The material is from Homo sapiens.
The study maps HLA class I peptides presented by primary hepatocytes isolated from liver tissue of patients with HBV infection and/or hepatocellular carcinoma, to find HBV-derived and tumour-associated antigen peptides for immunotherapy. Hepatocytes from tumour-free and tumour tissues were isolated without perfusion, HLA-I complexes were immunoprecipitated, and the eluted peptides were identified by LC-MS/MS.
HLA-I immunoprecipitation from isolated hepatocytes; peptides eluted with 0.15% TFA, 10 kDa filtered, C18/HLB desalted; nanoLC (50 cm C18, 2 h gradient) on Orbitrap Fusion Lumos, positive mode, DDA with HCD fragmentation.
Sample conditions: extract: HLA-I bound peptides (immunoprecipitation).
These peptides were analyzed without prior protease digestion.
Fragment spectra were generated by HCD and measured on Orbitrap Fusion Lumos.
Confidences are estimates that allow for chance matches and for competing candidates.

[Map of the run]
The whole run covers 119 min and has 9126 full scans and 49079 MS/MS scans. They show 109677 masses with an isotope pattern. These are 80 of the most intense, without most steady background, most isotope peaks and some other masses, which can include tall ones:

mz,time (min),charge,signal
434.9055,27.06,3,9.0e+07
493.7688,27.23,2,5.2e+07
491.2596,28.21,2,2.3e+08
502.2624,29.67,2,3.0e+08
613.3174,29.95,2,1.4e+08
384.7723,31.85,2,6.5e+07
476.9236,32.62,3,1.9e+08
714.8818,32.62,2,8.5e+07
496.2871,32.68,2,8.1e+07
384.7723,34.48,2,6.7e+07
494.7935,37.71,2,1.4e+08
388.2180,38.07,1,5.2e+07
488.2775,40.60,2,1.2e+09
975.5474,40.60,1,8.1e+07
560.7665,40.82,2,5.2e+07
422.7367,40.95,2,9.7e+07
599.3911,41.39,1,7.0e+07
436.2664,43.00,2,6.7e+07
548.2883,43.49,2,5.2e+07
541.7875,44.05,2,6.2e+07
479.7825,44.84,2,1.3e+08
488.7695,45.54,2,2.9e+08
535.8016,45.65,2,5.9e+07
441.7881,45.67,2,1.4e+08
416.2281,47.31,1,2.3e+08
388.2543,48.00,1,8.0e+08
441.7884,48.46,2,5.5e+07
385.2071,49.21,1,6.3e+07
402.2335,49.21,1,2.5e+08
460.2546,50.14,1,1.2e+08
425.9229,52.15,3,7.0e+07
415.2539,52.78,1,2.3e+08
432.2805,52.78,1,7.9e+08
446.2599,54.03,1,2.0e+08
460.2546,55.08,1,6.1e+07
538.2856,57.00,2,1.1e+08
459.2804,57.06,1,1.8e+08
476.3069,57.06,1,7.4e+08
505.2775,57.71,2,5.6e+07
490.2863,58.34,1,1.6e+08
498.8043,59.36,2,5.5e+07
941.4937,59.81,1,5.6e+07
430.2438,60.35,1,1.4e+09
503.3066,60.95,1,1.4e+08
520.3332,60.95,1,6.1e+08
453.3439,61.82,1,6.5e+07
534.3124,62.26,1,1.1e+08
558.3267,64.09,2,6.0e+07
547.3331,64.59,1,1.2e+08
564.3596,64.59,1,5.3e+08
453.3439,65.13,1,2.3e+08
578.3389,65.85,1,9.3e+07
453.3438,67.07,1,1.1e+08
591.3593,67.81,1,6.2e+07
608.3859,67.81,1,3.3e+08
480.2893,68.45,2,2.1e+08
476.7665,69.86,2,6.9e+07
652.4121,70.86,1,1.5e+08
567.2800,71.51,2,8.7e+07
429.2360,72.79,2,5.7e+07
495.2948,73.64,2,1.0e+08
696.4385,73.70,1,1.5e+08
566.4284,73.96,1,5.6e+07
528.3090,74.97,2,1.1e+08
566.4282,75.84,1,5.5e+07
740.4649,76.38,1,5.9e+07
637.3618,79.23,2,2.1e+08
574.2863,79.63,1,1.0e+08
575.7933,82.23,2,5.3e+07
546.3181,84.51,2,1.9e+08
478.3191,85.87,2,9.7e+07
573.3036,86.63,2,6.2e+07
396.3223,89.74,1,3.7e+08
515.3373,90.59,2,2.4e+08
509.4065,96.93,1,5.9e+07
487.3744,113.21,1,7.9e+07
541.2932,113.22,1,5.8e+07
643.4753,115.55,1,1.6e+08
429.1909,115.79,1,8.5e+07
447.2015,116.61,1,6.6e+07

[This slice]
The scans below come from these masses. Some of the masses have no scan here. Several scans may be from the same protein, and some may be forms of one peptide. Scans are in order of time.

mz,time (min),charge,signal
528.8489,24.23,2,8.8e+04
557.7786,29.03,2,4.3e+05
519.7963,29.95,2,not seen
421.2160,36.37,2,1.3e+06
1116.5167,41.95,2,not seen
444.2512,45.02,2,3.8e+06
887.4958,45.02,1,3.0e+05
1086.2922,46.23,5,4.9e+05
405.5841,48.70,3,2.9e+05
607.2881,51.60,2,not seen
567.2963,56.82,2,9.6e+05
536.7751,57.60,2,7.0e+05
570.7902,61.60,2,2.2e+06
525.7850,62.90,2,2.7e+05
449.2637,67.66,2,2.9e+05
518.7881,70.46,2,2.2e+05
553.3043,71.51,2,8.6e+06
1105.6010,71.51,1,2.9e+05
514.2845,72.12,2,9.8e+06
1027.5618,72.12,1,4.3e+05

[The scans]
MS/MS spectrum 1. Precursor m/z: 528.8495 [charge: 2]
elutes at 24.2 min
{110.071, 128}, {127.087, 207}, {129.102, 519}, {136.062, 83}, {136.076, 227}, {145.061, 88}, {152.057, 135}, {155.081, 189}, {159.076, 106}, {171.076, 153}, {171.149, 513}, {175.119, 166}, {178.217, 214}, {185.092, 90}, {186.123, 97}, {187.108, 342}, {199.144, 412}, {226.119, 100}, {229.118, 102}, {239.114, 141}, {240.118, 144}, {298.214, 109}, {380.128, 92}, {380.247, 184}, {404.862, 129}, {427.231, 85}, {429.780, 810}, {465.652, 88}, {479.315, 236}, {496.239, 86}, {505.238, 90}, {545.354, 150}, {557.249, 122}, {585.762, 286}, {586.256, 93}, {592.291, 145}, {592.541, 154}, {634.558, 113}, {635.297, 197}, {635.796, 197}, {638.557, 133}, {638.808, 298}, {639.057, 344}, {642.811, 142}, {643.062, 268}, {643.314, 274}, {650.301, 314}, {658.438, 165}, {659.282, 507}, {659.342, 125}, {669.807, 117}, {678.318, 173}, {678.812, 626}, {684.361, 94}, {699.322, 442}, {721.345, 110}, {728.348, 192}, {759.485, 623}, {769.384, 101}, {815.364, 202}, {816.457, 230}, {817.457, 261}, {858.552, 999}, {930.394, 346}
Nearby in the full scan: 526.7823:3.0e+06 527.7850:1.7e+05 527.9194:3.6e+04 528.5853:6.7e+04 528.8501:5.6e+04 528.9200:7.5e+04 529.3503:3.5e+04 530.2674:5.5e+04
Proposed sequence: VVVTINKKR - 0.99
Protein: Inter-alpha-trypsin inhibitor heavy chain H1 (ITIH1, P19827)
Identified fragments: a2+ = 171.15, y1+ = 175.12, b2+ = 199.14, b3+ = 298.21, y6++ = 380.25, y7++ = 429.78, y8++ = 479.32, y4+ = 545.35, y5+ = 658.44, y6+ = 759.49, y7+ = 858.55

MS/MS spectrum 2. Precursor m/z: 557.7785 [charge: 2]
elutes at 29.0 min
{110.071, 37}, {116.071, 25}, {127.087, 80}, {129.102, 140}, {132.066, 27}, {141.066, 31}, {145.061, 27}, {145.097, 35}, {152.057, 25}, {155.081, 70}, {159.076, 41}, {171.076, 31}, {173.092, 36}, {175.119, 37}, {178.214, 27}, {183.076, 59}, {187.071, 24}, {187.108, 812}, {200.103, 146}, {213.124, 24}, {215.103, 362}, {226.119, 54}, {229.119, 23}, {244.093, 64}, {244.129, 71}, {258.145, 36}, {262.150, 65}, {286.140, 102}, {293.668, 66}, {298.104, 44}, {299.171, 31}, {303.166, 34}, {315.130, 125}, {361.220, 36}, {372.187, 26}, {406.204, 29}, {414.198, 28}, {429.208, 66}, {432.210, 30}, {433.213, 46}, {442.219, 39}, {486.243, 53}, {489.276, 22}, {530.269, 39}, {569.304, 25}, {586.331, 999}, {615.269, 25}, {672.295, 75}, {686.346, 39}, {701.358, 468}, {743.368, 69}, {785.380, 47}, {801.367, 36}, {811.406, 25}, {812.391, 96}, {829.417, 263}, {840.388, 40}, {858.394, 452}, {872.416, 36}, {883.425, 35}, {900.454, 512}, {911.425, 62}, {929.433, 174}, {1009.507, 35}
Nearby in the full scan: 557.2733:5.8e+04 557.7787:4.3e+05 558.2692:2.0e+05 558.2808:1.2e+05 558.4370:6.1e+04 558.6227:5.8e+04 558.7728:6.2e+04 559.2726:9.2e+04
Proposed sequence: DVAQDPQVSR - 0.99
Protein: Folliculin-interacting protein 2 (FNIP2, Q9P278)
Identified fragments: y1+ = 175.12, a2+ = 187.11, internal-AQ = 200.10, b2+ = 215.10, internal-PQ = 226.12, internal-QD = 244.09, a3+ = 258.15, y2+ = 262.15, b3+ = 286.14, y5++ = 293.67, internal-VAQ = 299.17, internal-AQD = 315.13, y3+ = 361.22, y7-H2O++ = 406.20, b4+ = 414.20, y8-NH3++ = 442.22, y4+ = 489.28, y5-NH3+ = 569.30, y5+ = 586.33, y6+ = 701.36, y7-H2O+ = 811.41, y7-NH3+ = 812.39, y7+ = 829.42, y8-NH3+ = 883.43, y8+ = 900.45

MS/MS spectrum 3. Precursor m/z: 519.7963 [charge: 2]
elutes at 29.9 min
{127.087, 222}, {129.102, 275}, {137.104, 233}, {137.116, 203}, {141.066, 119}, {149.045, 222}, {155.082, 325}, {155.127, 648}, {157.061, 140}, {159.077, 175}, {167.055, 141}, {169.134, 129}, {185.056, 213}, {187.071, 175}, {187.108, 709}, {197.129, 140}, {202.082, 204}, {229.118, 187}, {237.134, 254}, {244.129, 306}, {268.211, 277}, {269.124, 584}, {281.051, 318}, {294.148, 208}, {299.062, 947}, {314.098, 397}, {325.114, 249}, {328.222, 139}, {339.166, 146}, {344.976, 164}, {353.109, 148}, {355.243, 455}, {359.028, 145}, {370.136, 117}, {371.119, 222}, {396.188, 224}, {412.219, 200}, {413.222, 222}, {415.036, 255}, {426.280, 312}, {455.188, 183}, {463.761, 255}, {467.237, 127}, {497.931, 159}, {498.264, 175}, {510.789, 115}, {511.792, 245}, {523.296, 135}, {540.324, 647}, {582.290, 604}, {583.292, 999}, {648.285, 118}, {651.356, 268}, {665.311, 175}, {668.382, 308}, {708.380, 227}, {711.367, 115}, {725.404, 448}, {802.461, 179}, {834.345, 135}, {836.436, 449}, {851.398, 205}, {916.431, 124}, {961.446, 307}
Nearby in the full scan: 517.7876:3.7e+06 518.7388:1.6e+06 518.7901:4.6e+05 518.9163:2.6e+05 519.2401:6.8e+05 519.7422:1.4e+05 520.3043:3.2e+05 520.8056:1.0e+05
Proposed sequence: VHTVHHPVL - 0.60
Protein: Folliculin-interacting protein 2 (FNIP2, Q9P278), if the peptide is right
Identified fragments: b2+ = 237.13, y3+ = 328.22, prec-H2O++ = 510.79, b6+ = 711.37, y7+ = 802.46

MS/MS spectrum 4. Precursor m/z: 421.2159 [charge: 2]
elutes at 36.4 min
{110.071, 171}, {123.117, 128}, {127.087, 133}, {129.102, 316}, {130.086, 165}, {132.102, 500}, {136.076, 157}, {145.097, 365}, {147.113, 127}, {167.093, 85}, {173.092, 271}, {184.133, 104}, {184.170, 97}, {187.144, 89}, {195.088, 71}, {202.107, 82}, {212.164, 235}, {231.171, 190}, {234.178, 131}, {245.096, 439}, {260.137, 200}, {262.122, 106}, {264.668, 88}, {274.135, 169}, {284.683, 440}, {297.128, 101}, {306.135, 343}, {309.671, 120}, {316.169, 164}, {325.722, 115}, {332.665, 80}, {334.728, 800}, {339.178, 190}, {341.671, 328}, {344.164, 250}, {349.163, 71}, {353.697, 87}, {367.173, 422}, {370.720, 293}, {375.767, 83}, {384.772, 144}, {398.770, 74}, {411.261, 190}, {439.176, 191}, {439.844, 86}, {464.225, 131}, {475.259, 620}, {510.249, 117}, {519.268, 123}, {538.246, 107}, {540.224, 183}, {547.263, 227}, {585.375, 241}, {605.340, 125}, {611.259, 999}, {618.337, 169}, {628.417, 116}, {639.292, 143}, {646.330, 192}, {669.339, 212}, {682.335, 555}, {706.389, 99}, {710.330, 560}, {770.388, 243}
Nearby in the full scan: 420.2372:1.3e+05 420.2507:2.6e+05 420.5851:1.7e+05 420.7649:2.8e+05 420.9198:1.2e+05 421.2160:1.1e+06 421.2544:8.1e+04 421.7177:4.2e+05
Proposed sequence: ATGHPM[Oxidation]VI - 0.99
Protein: Adenosine deaminase 2 (ADA2, Q9NZK5)
Identified fragments: imm(H) = 110.07, y1+ = 132.10, a2+ = 145.10, b2+ = 173.09, y2+ = 231.17, b6-H2O++ = 297.13, b6++ = 306.14, a4+ = 339.18, internal-PM[Oxidation]V = 344.16, b4-H2O+ = 349.16, b4+ = 367.17, y4-CH4SO+ = 411.26, internal-GHPM[Oxidation] = 439.18, b5+ = 464.23, y4+ = 475.26, b6-CH4SO+ = 547.26, y6-CH4SO+ = 605.34, b6+ = 611.26, b7-CH4SO+ = 646.33, y6+ = 669.34, a7+ = 682.34, y7-CH4SO+ = 706.39, b7+ = 710.33, y7+ = 770.39

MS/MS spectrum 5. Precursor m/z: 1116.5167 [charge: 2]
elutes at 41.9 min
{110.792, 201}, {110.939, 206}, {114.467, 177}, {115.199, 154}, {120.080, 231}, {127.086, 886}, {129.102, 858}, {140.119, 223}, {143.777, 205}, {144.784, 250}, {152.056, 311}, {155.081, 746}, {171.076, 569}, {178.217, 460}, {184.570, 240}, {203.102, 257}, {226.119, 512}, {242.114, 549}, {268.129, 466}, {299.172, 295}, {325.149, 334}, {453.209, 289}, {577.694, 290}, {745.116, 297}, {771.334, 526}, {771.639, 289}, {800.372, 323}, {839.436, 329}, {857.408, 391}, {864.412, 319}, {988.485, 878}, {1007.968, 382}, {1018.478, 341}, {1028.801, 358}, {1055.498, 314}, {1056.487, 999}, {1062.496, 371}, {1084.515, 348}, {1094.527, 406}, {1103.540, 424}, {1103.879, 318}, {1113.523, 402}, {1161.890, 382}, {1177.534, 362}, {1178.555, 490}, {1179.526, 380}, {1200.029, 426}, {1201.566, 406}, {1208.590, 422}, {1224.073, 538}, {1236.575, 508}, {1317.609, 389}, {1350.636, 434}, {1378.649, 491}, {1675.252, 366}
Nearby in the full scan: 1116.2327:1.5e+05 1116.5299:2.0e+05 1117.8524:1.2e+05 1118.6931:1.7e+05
Proposed sequence: no reliable match

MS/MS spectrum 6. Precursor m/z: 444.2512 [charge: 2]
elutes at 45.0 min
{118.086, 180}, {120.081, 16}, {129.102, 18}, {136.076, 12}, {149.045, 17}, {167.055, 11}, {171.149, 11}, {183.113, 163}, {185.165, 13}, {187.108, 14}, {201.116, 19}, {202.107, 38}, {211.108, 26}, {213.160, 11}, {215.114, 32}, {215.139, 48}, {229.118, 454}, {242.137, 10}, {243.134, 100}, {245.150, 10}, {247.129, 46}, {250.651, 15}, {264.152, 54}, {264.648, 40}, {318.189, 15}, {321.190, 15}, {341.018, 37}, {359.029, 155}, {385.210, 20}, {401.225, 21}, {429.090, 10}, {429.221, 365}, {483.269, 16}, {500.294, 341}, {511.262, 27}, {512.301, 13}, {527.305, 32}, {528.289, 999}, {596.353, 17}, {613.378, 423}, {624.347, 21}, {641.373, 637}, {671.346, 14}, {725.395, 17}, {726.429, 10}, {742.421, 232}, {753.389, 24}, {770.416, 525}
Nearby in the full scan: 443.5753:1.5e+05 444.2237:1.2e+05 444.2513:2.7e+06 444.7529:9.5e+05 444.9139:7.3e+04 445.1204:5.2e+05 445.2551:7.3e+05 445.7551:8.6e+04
Proposed sequence: RSGQVLEV - 0.95
Protein: V-type proton ATPase subunit B, brain isoform (ATP6V1B2, P21281) (or a close relative)
Identified fragments: y1+ = 118.09, internal-VL-CO = 185.17, internal-VL = 213.16, b4++ = 215.11, internal-LE-CO = 215.14, y2-H2O+ = 229.12, internal-LE = 243.13, y2+ = 247.13, b5++ = 264.65, b6++ = 321.19, a4+ = 401.23, b4+ = 429.22, a5+ = 500.29, b5-NH3+ = 511.26, b5+ = 528.29, a6+ = 613.38, b6-NH3+ = 624.35, b6+ = 641.37, a7+ = 742.42, b7-NH3+ = 753.39, b7+ = 770.42

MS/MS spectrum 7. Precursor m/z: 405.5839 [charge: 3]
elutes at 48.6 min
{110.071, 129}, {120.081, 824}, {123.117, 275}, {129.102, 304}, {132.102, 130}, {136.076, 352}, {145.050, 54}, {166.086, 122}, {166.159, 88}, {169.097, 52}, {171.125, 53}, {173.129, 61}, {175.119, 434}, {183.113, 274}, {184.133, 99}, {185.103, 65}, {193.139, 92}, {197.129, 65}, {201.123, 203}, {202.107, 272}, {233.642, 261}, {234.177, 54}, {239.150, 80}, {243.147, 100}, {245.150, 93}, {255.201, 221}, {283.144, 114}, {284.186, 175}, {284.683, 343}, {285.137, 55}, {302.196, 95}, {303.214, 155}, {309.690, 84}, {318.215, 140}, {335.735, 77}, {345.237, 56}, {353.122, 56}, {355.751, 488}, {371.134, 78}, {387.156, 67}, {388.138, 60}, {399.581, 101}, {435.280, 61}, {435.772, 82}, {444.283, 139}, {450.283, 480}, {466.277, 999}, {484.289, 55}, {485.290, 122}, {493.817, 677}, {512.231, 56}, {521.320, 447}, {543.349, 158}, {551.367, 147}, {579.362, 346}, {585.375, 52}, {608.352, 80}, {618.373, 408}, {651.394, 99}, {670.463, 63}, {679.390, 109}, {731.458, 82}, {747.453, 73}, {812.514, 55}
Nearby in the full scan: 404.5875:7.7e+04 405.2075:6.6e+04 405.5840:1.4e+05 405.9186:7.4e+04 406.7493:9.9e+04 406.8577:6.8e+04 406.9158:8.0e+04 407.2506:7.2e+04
Proposed sequence: EVVRLPAFKR - 0.99
Protein: 55 kDa erythrocyte membrane protein (MPP1, Q00013)
Identified fragments: imm(F) = 120.08, internal-PA = 169.10, y1+ = 175.12, a2+ = 201.12, b4-H2O++ = 233.64, y2+ = 303.21, y5++ = 309.69, prec-H2O+++ = 399.58, y7-NH3++ = 435.77, y7++ = 444.28, y3+ = 450.28, b4-H2O+ = 466.28, b4+ = 484.29, y8++ = 493.82, y4+ = 521.32, y9++ = 543.35, b5-H2O+ = 579.36, y5+ = 618.37, y6+ = 731.46, b7-H2O+ = 747.45

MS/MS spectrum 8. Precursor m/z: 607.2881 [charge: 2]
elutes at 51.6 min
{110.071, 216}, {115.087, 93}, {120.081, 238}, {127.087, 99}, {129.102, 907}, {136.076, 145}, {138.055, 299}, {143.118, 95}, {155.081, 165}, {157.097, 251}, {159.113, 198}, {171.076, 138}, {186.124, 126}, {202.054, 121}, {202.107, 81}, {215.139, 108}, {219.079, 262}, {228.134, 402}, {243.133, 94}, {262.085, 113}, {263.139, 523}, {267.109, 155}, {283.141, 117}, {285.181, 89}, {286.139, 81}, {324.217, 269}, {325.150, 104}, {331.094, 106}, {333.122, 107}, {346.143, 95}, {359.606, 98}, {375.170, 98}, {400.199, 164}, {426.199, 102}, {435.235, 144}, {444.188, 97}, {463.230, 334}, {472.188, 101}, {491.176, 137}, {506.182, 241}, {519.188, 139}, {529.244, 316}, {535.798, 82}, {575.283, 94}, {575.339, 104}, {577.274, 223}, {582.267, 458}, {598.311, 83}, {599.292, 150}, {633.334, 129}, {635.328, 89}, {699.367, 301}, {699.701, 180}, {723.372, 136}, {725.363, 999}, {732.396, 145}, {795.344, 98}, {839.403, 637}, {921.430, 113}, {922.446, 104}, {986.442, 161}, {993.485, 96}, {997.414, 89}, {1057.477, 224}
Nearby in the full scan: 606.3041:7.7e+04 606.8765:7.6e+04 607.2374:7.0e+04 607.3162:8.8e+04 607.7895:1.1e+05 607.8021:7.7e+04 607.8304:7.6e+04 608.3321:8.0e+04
Proposed sequence: GVAM[Oxidation]NPVEHPF - 0.99
Protein: Large ribosomal subunit protein uL2 (RPL8, P62917)
Identified fragments: imm(H) = 110.07, imm(F) = 120.08, a2+ = 129.10, b2+ = 157.10, internal-AM[Oxidation] = 219.08, b3+ = 228.13, internal-M[Oxidation]N = 262.09, y2+ = 263.14, internal-EH = 267.11, internal-AM[Oxidation]N = 333.12, b4+ = 375.17, y3+ = 400.20, internal-PVEH = 463.23, b5-NH3+ = 472.19, y4+ = 529.24, y6+ = 725.36, y7+ = 839.40, y8-CH4SO+ = 922.45, y8+ = 986.44, y9-CH4SO+ = 993.49, y9+ = 1057.48

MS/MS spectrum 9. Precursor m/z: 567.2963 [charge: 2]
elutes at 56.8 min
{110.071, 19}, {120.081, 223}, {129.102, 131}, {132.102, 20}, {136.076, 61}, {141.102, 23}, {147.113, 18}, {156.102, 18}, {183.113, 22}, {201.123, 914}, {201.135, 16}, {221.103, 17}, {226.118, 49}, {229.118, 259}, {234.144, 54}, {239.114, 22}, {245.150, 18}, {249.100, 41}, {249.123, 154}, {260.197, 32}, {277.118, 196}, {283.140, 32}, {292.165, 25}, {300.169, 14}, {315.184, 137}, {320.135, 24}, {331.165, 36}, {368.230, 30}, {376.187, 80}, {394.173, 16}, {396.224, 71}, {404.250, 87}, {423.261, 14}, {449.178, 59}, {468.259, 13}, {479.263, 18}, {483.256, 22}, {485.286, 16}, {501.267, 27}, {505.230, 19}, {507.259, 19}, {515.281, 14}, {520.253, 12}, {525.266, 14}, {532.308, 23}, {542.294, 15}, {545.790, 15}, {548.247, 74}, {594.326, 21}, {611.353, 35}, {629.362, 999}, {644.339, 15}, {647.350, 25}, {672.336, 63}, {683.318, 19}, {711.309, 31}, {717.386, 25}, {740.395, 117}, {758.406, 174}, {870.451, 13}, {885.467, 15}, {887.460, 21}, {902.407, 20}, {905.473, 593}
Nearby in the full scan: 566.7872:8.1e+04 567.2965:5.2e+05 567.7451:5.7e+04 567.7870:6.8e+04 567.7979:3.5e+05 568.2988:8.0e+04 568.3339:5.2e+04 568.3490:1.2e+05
Proposed sequence: DIFEPQGISK - 0.99
Protein: Inter-alpha-trypsin inhibitor heavy chain H1 (ITIH1, P19827)
Identified fragments: imm(F) = 120.08, y1-H2O+ = 129.10, y1+ = 147.11, a2+ = 201.12, internal-PQ = 226.12, b2+ = 229.12, y2+ = 234.14, internal-FE-CO = 249.12, internal-FE = 277.12, internal-PQG = 283.14, y6++ = 315.18, b3+ = 376.19, internal-PQGI = 396.22, y4+ = 404.25, internal-PQGIS = 483.26, y9-NH3++ = 501.27, b4+ = 505.23, y5-NH3+ = 515.28, y5+ = 532.31, y6-H2O+ = 611.35, y6+ = 629.36, y7-H2O+ = 740.40, y7+ = 758.41, y8-H2O+ = 887.46, y8+ = 905.47

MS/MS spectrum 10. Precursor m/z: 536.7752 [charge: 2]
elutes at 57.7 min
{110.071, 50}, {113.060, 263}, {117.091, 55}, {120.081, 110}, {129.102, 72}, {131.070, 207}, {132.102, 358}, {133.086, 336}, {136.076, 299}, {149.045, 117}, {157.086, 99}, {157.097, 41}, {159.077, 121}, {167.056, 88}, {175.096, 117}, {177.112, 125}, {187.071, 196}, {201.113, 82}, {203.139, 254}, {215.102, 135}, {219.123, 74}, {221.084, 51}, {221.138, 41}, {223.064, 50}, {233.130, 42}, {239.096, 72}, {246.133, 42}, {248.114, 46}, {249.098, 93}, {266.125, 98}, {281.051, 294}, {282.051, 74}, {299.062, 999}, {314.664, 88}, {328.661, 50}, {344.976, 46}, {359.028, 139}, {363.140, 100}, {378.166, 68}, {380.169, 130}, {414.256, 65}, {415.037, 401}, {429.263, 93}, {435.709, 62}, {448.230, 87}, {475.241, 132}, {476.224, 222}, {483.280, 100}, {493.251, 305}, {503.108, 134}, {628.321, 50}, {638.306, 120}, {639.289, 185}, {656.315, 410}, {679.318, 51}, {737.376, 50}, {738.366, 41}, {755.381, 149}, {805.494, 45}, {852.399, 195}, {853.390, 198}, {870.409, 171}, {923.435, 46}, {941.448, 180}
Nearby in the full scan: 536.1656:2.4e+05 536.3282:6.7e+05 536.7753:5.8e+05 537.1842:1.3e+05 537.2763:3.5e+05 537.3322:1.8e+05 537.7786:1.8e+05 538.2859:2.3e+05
Proposed sequence: QHNIYVDAL - 0.99
Protein: Syndetin (VPS50, Q96JG6)
Identified fragments: imm(H) = 110.07, y1+ = 132.10, imm(Y) = 136.08, internal-DA-CO = 159.08, internal-DA = 187.07, y2+ = 203.14, internal-VD = 215.10, b2-H2O+ = 248.11, b2-NH3+ = 249.10, b2+ = 266.13, b5++ = 328.66, b3-NH3+ = 363.14, internal-YVD = 378.17, b3+ = 380.17, b7++ = 435.71, b4-H2O+ = 475.24, b4-NH3+ = 476.22, b4+ = 493.25, a5+ = 628.32, b5-H2O+ = 638.31, b5-NH3+ = 639.29, b5+ = 656.32, b6-H2O+ = 737.38, b6+ = 755.38, b7-H2O+ = 852.40, b7-NH3+ = 853.39, b7+ = 870.41, b8-H2O+ = 923.44, b8+ = 941.45

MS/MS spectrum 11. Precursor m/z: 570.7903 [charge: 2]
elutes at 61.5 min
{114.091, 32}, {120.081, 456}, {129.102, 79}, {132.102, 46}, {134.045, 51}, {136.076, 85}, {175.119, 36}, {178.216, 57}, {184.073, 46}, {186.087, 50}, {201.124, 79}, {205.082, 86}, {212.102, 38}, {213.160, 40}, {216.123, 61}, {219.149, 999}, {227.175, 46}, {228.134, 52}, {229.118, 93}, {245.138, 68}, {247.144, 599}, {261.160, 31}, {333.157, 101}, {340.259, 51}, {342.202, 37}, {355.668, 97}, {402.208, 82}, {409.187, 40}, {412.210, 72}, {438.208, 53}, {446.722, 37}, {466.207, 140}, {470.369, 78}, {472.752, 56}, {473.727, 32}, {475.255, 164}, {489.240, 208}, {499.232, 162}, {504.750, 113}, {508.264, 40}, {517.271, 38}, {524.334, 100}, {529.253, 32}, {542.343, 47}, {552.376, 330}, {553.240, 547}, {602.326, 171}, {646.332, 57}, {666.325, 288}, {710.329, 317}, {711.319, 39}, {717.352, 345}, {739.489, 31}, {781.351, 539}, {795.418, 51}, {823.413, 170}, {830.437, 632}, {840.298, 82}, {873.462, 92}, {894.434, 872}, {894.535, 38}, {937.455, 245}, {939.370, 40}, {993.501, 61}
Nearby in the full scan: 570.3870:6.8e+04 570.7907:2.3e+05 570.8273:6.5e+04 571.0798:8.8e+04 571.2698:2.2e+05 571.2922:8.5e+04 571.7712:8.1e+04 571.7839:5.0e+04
Proposed sequence: FVIDISGSM[Oxidation]R - 0.99
Protein: Inter-alpha-trypsin inhibitor heavy chain H1 (ITIH1, P19827)
Identified fragments: imm(F) = 120.08, y1+ = 175.12, internal-IS = 201.12, internal-VI = 213.16, a2+ = 219.15, internal-ID = 229.12, b2+ = 247.14, internal-IDI = 342.20, y4-CH4SO+ = 402.21, y3+ = 409.19, y4+ = 466.21, b4+ = 475.26, y5-CH4SO+ = 489.24, y5+ = 553.24, y6-CH4SO+ = 602.33, y6+ = 666.33, y7-CH4SO+ = 717.35, y7+ = 781.35, y8-CH4SO+ = 830.44, y8+ = 894.43, y9+ = 993.50

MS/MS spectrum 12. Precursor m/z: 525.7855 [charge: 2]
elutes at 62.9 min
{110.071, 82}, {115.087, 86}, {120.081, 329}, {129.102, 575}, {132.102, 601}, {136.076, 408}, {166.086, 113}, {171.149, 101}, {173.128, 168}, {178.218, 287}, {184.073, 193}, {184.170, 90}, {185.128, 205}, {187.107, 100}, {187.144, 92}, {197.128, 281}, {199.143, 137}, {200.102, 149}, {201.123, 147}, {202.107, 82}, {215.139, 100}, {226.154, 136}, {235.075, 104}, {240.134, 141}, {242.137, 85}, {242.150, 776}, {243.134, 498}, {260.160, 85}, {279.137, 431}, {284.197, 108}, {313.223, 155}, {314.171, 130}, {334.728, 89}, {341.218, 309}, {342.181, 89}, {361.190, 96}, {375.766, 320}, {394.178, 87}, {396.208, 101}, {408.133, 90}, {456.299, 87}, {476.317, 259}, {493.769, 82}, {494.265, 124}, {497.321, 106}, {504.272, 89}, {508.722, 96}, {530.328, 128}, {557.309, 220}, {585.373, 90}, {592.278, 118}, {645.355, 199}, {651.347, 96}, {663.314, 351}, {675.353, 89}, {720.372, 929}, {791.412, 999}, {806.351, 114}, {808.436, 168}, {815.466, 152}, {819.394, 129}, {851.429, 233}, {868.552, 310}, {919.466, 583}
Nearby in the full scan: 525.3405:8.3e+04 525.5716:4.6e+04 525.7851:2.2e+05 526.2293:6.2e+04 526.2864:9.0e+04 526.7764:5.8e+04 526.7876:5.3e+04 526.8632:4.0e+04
Proposed sequence: KPPFSYAQL - 0.99
Protein: Forkhead box protein K1 (FOXK1, P85037)
Identified fragments: imm(F) = 120.08, y1+ = 132.10, imm(Y) = 136.08, b2+ = 226.15, y2-H2O+ = 242.15, y2-NH3+ = 243.13, y2+ = 260.16, y3-NH3+ = 314.17, internal-PPF = 342.18, b7++ = 396.21, y4+ = 494.27, b5+ = 557.31, internal-PPFSY = 592.28, internal-PPFSYA = 663.31, b6+ = 720.37, b7+ = 791.41, b8+ = 919.47

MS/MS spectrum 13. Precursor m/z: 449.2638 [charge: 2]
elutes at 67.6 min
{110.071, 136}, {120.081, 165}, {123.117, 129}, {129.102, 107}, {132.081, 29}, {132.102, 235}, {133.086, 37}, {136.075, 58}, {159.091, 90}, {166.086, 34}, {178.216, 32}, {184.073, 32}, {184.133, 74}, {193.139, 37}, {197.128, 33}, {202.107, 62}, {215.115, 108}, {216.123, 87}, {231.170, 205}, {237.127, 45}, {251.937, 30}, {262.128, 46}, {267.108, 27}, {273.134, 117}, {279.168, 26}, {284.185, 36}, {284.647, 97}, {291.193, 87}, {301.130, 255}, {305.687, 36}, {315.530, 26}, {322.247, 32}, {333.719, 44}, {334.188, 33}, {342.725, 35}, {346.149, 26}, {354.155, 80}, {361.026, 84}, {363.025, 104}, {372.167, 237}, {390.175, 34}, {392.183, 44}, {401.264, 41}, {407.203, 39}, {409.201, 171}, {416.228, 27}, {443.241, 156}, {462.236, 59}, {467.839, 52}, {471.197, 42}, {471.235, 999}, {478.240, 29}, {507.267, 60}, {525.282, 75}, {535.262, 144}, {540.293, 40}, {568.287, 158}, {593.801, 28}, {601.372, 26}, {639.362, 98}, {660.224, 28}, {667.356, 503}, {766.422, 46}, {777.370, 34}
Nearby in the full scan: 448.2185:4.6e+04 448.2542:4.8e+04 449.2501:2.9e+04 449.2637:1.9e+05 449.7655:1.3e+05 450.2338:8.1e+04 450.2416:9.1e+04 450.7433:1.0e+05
Proposed sequence: HYAVPVVL - 0.99
Protein: Transmembrane protein 94 (TMEM94, Q12767)
Identified fragments: imm(H) = 110.07, y1+ = 132.10, imm(Y) = 136.08, internal-VP = 197.13, y2+ = 231.17, a2+ = 273.13, b5++ = 284.65, b2+ = 301.13, b3-H2O+ = 354.16, b3+ = 372.17, a4+ = 443.24, b4+ = 471.24, a5+ = 540.29, b5+ = 568.29, a6+ = 639.36, b6+ = 667.36, b7+ = 766.42

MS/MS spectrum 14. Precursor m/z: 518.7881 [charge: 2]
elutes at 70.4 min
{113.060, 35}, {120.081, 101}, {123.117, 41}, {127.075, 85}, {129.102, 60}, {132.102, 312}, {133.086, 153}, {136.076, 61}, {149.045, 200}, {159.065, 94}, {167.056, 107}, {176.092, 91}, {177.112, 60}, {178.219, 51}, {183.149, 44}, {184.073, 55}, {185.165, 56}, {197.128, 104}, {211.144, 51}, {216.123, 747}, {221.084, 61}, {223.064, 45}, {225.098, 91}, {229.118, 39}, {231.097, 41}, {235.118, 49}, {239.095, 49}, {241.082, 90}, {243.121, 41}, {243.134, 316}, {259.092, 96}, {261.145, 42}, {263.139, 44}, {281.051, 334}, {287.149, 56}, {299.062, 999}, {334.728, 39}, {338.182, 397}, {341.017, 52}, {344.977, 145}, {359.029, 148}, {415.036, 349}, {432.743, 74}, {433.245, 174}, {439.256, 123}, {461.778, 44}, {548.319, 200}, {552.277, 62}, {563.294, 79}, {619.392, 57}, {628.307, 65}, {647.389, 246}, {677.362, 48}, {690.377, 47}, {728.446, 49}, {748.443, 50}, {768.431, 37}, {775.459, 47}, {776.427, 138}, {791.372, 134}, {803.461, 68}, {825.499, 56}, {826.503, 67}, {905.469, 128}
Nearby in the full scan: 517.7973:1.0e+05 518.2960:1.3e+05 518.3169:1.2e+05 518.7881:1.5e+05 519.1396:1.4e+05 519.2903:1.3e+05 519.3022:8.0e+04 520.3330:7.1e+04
Proposed sequence: SHLPLVEEL - 0.99
Protein: DNA replication licensing factor MCM2 (MCM2, P49736)
Identified fragments: y1+ = 132.10, b2+ = 225.10, y2-H2O+ = 243.13, y2+ = 261.15, b3+ = 338.18, internal-PLVE = 439.26, b5+ = 548.32, a6+ = 619.39, b6+ = 647.39, b7+ = 776.43, b8+ = 905.47

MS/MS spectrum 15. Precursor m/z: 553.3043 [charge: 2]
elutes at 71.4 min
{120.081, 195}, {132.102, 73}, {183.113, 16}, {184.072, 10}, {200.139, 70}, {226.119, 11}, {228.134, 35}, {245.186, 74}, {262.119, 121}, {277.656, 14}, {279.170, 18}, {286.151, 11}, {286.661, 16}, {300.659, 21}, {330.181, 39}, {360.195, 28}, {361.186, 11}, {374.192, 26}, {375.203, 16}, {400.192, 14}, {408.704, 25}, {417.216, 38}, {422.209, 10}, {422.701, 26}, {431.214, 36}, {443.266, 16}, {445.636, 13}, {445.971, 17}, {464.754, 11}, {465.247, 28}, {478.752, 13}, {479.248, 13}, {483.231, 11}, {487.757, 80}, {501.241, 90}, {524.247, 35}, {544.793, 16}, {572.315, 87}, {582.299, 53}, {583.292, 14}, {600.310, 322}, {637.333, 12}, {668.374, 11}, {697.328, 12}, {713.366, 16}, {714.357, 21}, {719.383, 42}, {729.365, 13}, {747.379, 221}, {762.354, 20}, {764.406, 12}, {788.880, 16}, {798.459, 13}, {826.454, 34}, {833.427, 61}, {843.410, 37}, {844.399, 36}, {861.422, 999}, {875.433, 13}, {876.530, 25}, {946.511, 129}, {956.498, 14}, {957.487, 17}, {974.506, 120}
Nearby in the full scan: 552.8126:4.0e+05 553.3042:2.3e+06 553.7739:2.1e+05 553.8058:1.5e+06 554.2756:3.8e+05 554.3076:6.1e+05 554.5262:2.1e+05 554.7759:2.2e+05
Proposed sequence: ERSQVFNIL - 0.99
Protein: Adenosine deaminase 2 (ADA2, Q9NZK5)
Identified fragments: imm(F) = 120.08, y1+ = 132.10, internal-QV-CO = 200.14, internal-QV = 228.13, y2+ = 245.19, internal-FN = 262.12, b2+ = 286.15, b5++ = 300.66, internal-VFN = 361.19, b6++ = 374.19, internal-QVF = 375.20, b7-H2O++ = 422.21, b7-NH3++ = 422.70, b7++ = 431.21, b8-H2O++ = 478.75, b8-NH3++ = 479.25, b4-H2O+ = 483.23, b8++ = 487.76, b4+ = 501.24, prec-NH3++ = 544.79, a5+ = 572.32, b5-H2O+ = 582.30, b5+ = 600.31, a6+ = 719.38, b6-H2O+ = 729.37, b6+ = 747.38, a7+ = 833.43, b7-H2O+ = 843.41, b7-NH3+ = 844.40, b7+ = 861.42, a8+ = 946.51, b8-H2O+ = 956.50, b8-NH3+ = 957.49, b8+ = 974.51

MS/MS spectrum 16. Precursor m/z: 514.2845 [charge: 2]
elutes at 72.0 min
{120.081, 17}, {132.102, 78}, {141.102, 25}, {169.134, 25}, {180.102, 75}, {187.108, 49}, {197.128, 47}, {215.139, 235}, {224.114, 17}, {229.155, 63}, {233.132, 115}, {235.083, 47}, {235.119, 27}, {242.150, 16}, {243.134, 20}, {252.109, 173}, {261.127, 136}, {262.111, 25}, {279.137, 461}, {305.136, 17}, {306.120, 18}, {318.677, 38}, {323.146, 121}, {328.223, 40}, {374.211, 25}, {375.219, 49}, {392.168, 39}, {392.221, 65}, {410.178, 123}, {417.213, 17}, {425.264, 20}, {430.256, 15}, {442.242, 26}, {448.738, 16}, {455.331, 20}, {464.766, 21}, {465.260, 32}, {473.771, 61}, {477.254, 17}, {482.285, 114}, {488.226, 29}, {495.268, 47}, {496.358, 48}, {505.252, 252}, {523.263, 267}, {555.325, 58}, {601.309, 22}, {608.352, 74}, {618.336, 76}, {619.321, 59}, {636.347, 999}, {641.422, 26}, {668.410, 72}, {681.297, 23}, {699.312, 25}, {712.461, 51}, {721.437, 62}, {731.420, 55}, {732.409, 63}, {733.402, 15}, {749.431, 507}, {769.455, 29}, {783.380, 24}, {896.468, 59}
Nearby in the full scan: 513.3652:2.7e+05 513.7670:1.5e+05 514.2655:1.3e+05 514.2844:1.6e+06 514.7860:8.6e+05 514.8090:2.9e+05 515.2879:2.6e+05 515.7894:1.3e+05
Proposed sequence: NHASILIM[Oxidation]L - 0.99
Protein: Inter-alpha-trypsin inhibitor heavy chain H1 (ITIH1, P19827)
Identified fragments: y1+ = 132.10, y2-CH4SO+ = 215.14, a2+ = 224.11, b2-NH3+ = 235.08, b2+ = 252.11, y2-H2O+ = 261.13, y2+ = 279.14, b3-H2O+ = 305.14, b3-NH3+ = 306.12, b6++ = 318.68, b3+ = 323.15, y3-CH4SO+ = 328.22, y3-H2O+ = 374.21, b7++ = 375.22, b4-H2O+ = 392.17, y3+ = 392.22, b4+ = 410.18, b8++ = 448.74, prec-CH4SO++ = 482.29, a5+ = 495.27, b5-H2O+ = 505.25, b5+ = 523.26, a6+ = 608.35, b6-H2O+ = 618.34, b6-NH3+ = 619.32, b6+ = 636.35, y6-CH4SO+ = 641.42, y7-CH4SO+ = 712.46, a7+ = 721.44, b7-H2O+ = 731.42, b7-NH3+ = 732.41, b7+ = 749.43, b8+ = 896.47
Probably co-isolated: RVADILTQL [z=2] - b4+ = 442.24, b5+ = 555.33, b6+ = 668.41, b7+ = 769.46

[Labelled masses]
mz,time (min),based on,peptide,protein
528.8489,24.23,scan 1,VVVTINKKR,ITIH1
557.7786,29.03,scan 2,DVAQDPQVSR,FNIP2
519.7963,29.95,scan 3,VHTVHHPVL (uncertain),"FNIP2, if the peptide is right"
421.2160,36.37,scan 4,ATGHPM[Oxidation]VI,ADA2
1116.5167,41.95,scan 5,unknown,-
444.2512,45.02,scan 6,RSGQVLEV,ATP6V1B2 (or a close relative)
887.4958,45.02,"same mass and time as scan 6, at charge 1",RSGQVLEV,ATP6V1B2 (or a close relative)
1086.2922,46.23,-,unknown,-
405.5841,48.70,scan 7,EVVRLPAFKR,MPP1
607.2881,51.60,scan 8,GVAM[Oxidation]NPVEHPF,RPL8
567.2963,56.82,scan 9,DIFEPQGISK,ITIH1
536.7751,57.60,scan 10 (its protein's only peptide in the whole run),QHNIYVDAL,VPS50 (rests on one peptide)
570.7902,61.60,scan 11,FVIDISGSM[Oxidation]R,ITIH1
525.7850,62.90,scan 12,KPPFSYAQL,FOXK1
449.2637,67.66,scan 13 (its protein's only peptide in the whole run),HYAVPVVL,TMEM94 (rests on one peptide)
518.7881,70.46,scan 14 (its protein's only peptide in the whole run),SHLPLVEEL,MCM2 (rests on one peptide)
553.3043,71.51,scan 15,ERSQVFNIL,ADA2
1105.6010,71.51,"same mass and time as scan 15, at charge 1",ERSQVFNIL,ADA2
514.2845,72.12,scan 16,NHASILIM[Oxidation]L,ITIH1
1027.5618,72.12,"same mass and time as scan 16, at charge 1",NHASILIM[Oxidation]L,ITIH1

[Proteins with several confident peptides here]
- Scans 1, 9, 11 and 16: 4 peptides of Inter-alpha-trypsin inhibitor heavy chain H1 (ITIH1, P19827). These scans cover residues 195-204, 295-304, 393-401 and 775-783 of its 911 residues.
- Scans 4 and 15: 2 peptides of Adenosine deaminase 2 (ADA2, Q9NZK5). These scans cover residues 94-102 and 431-438 of its 511 residues.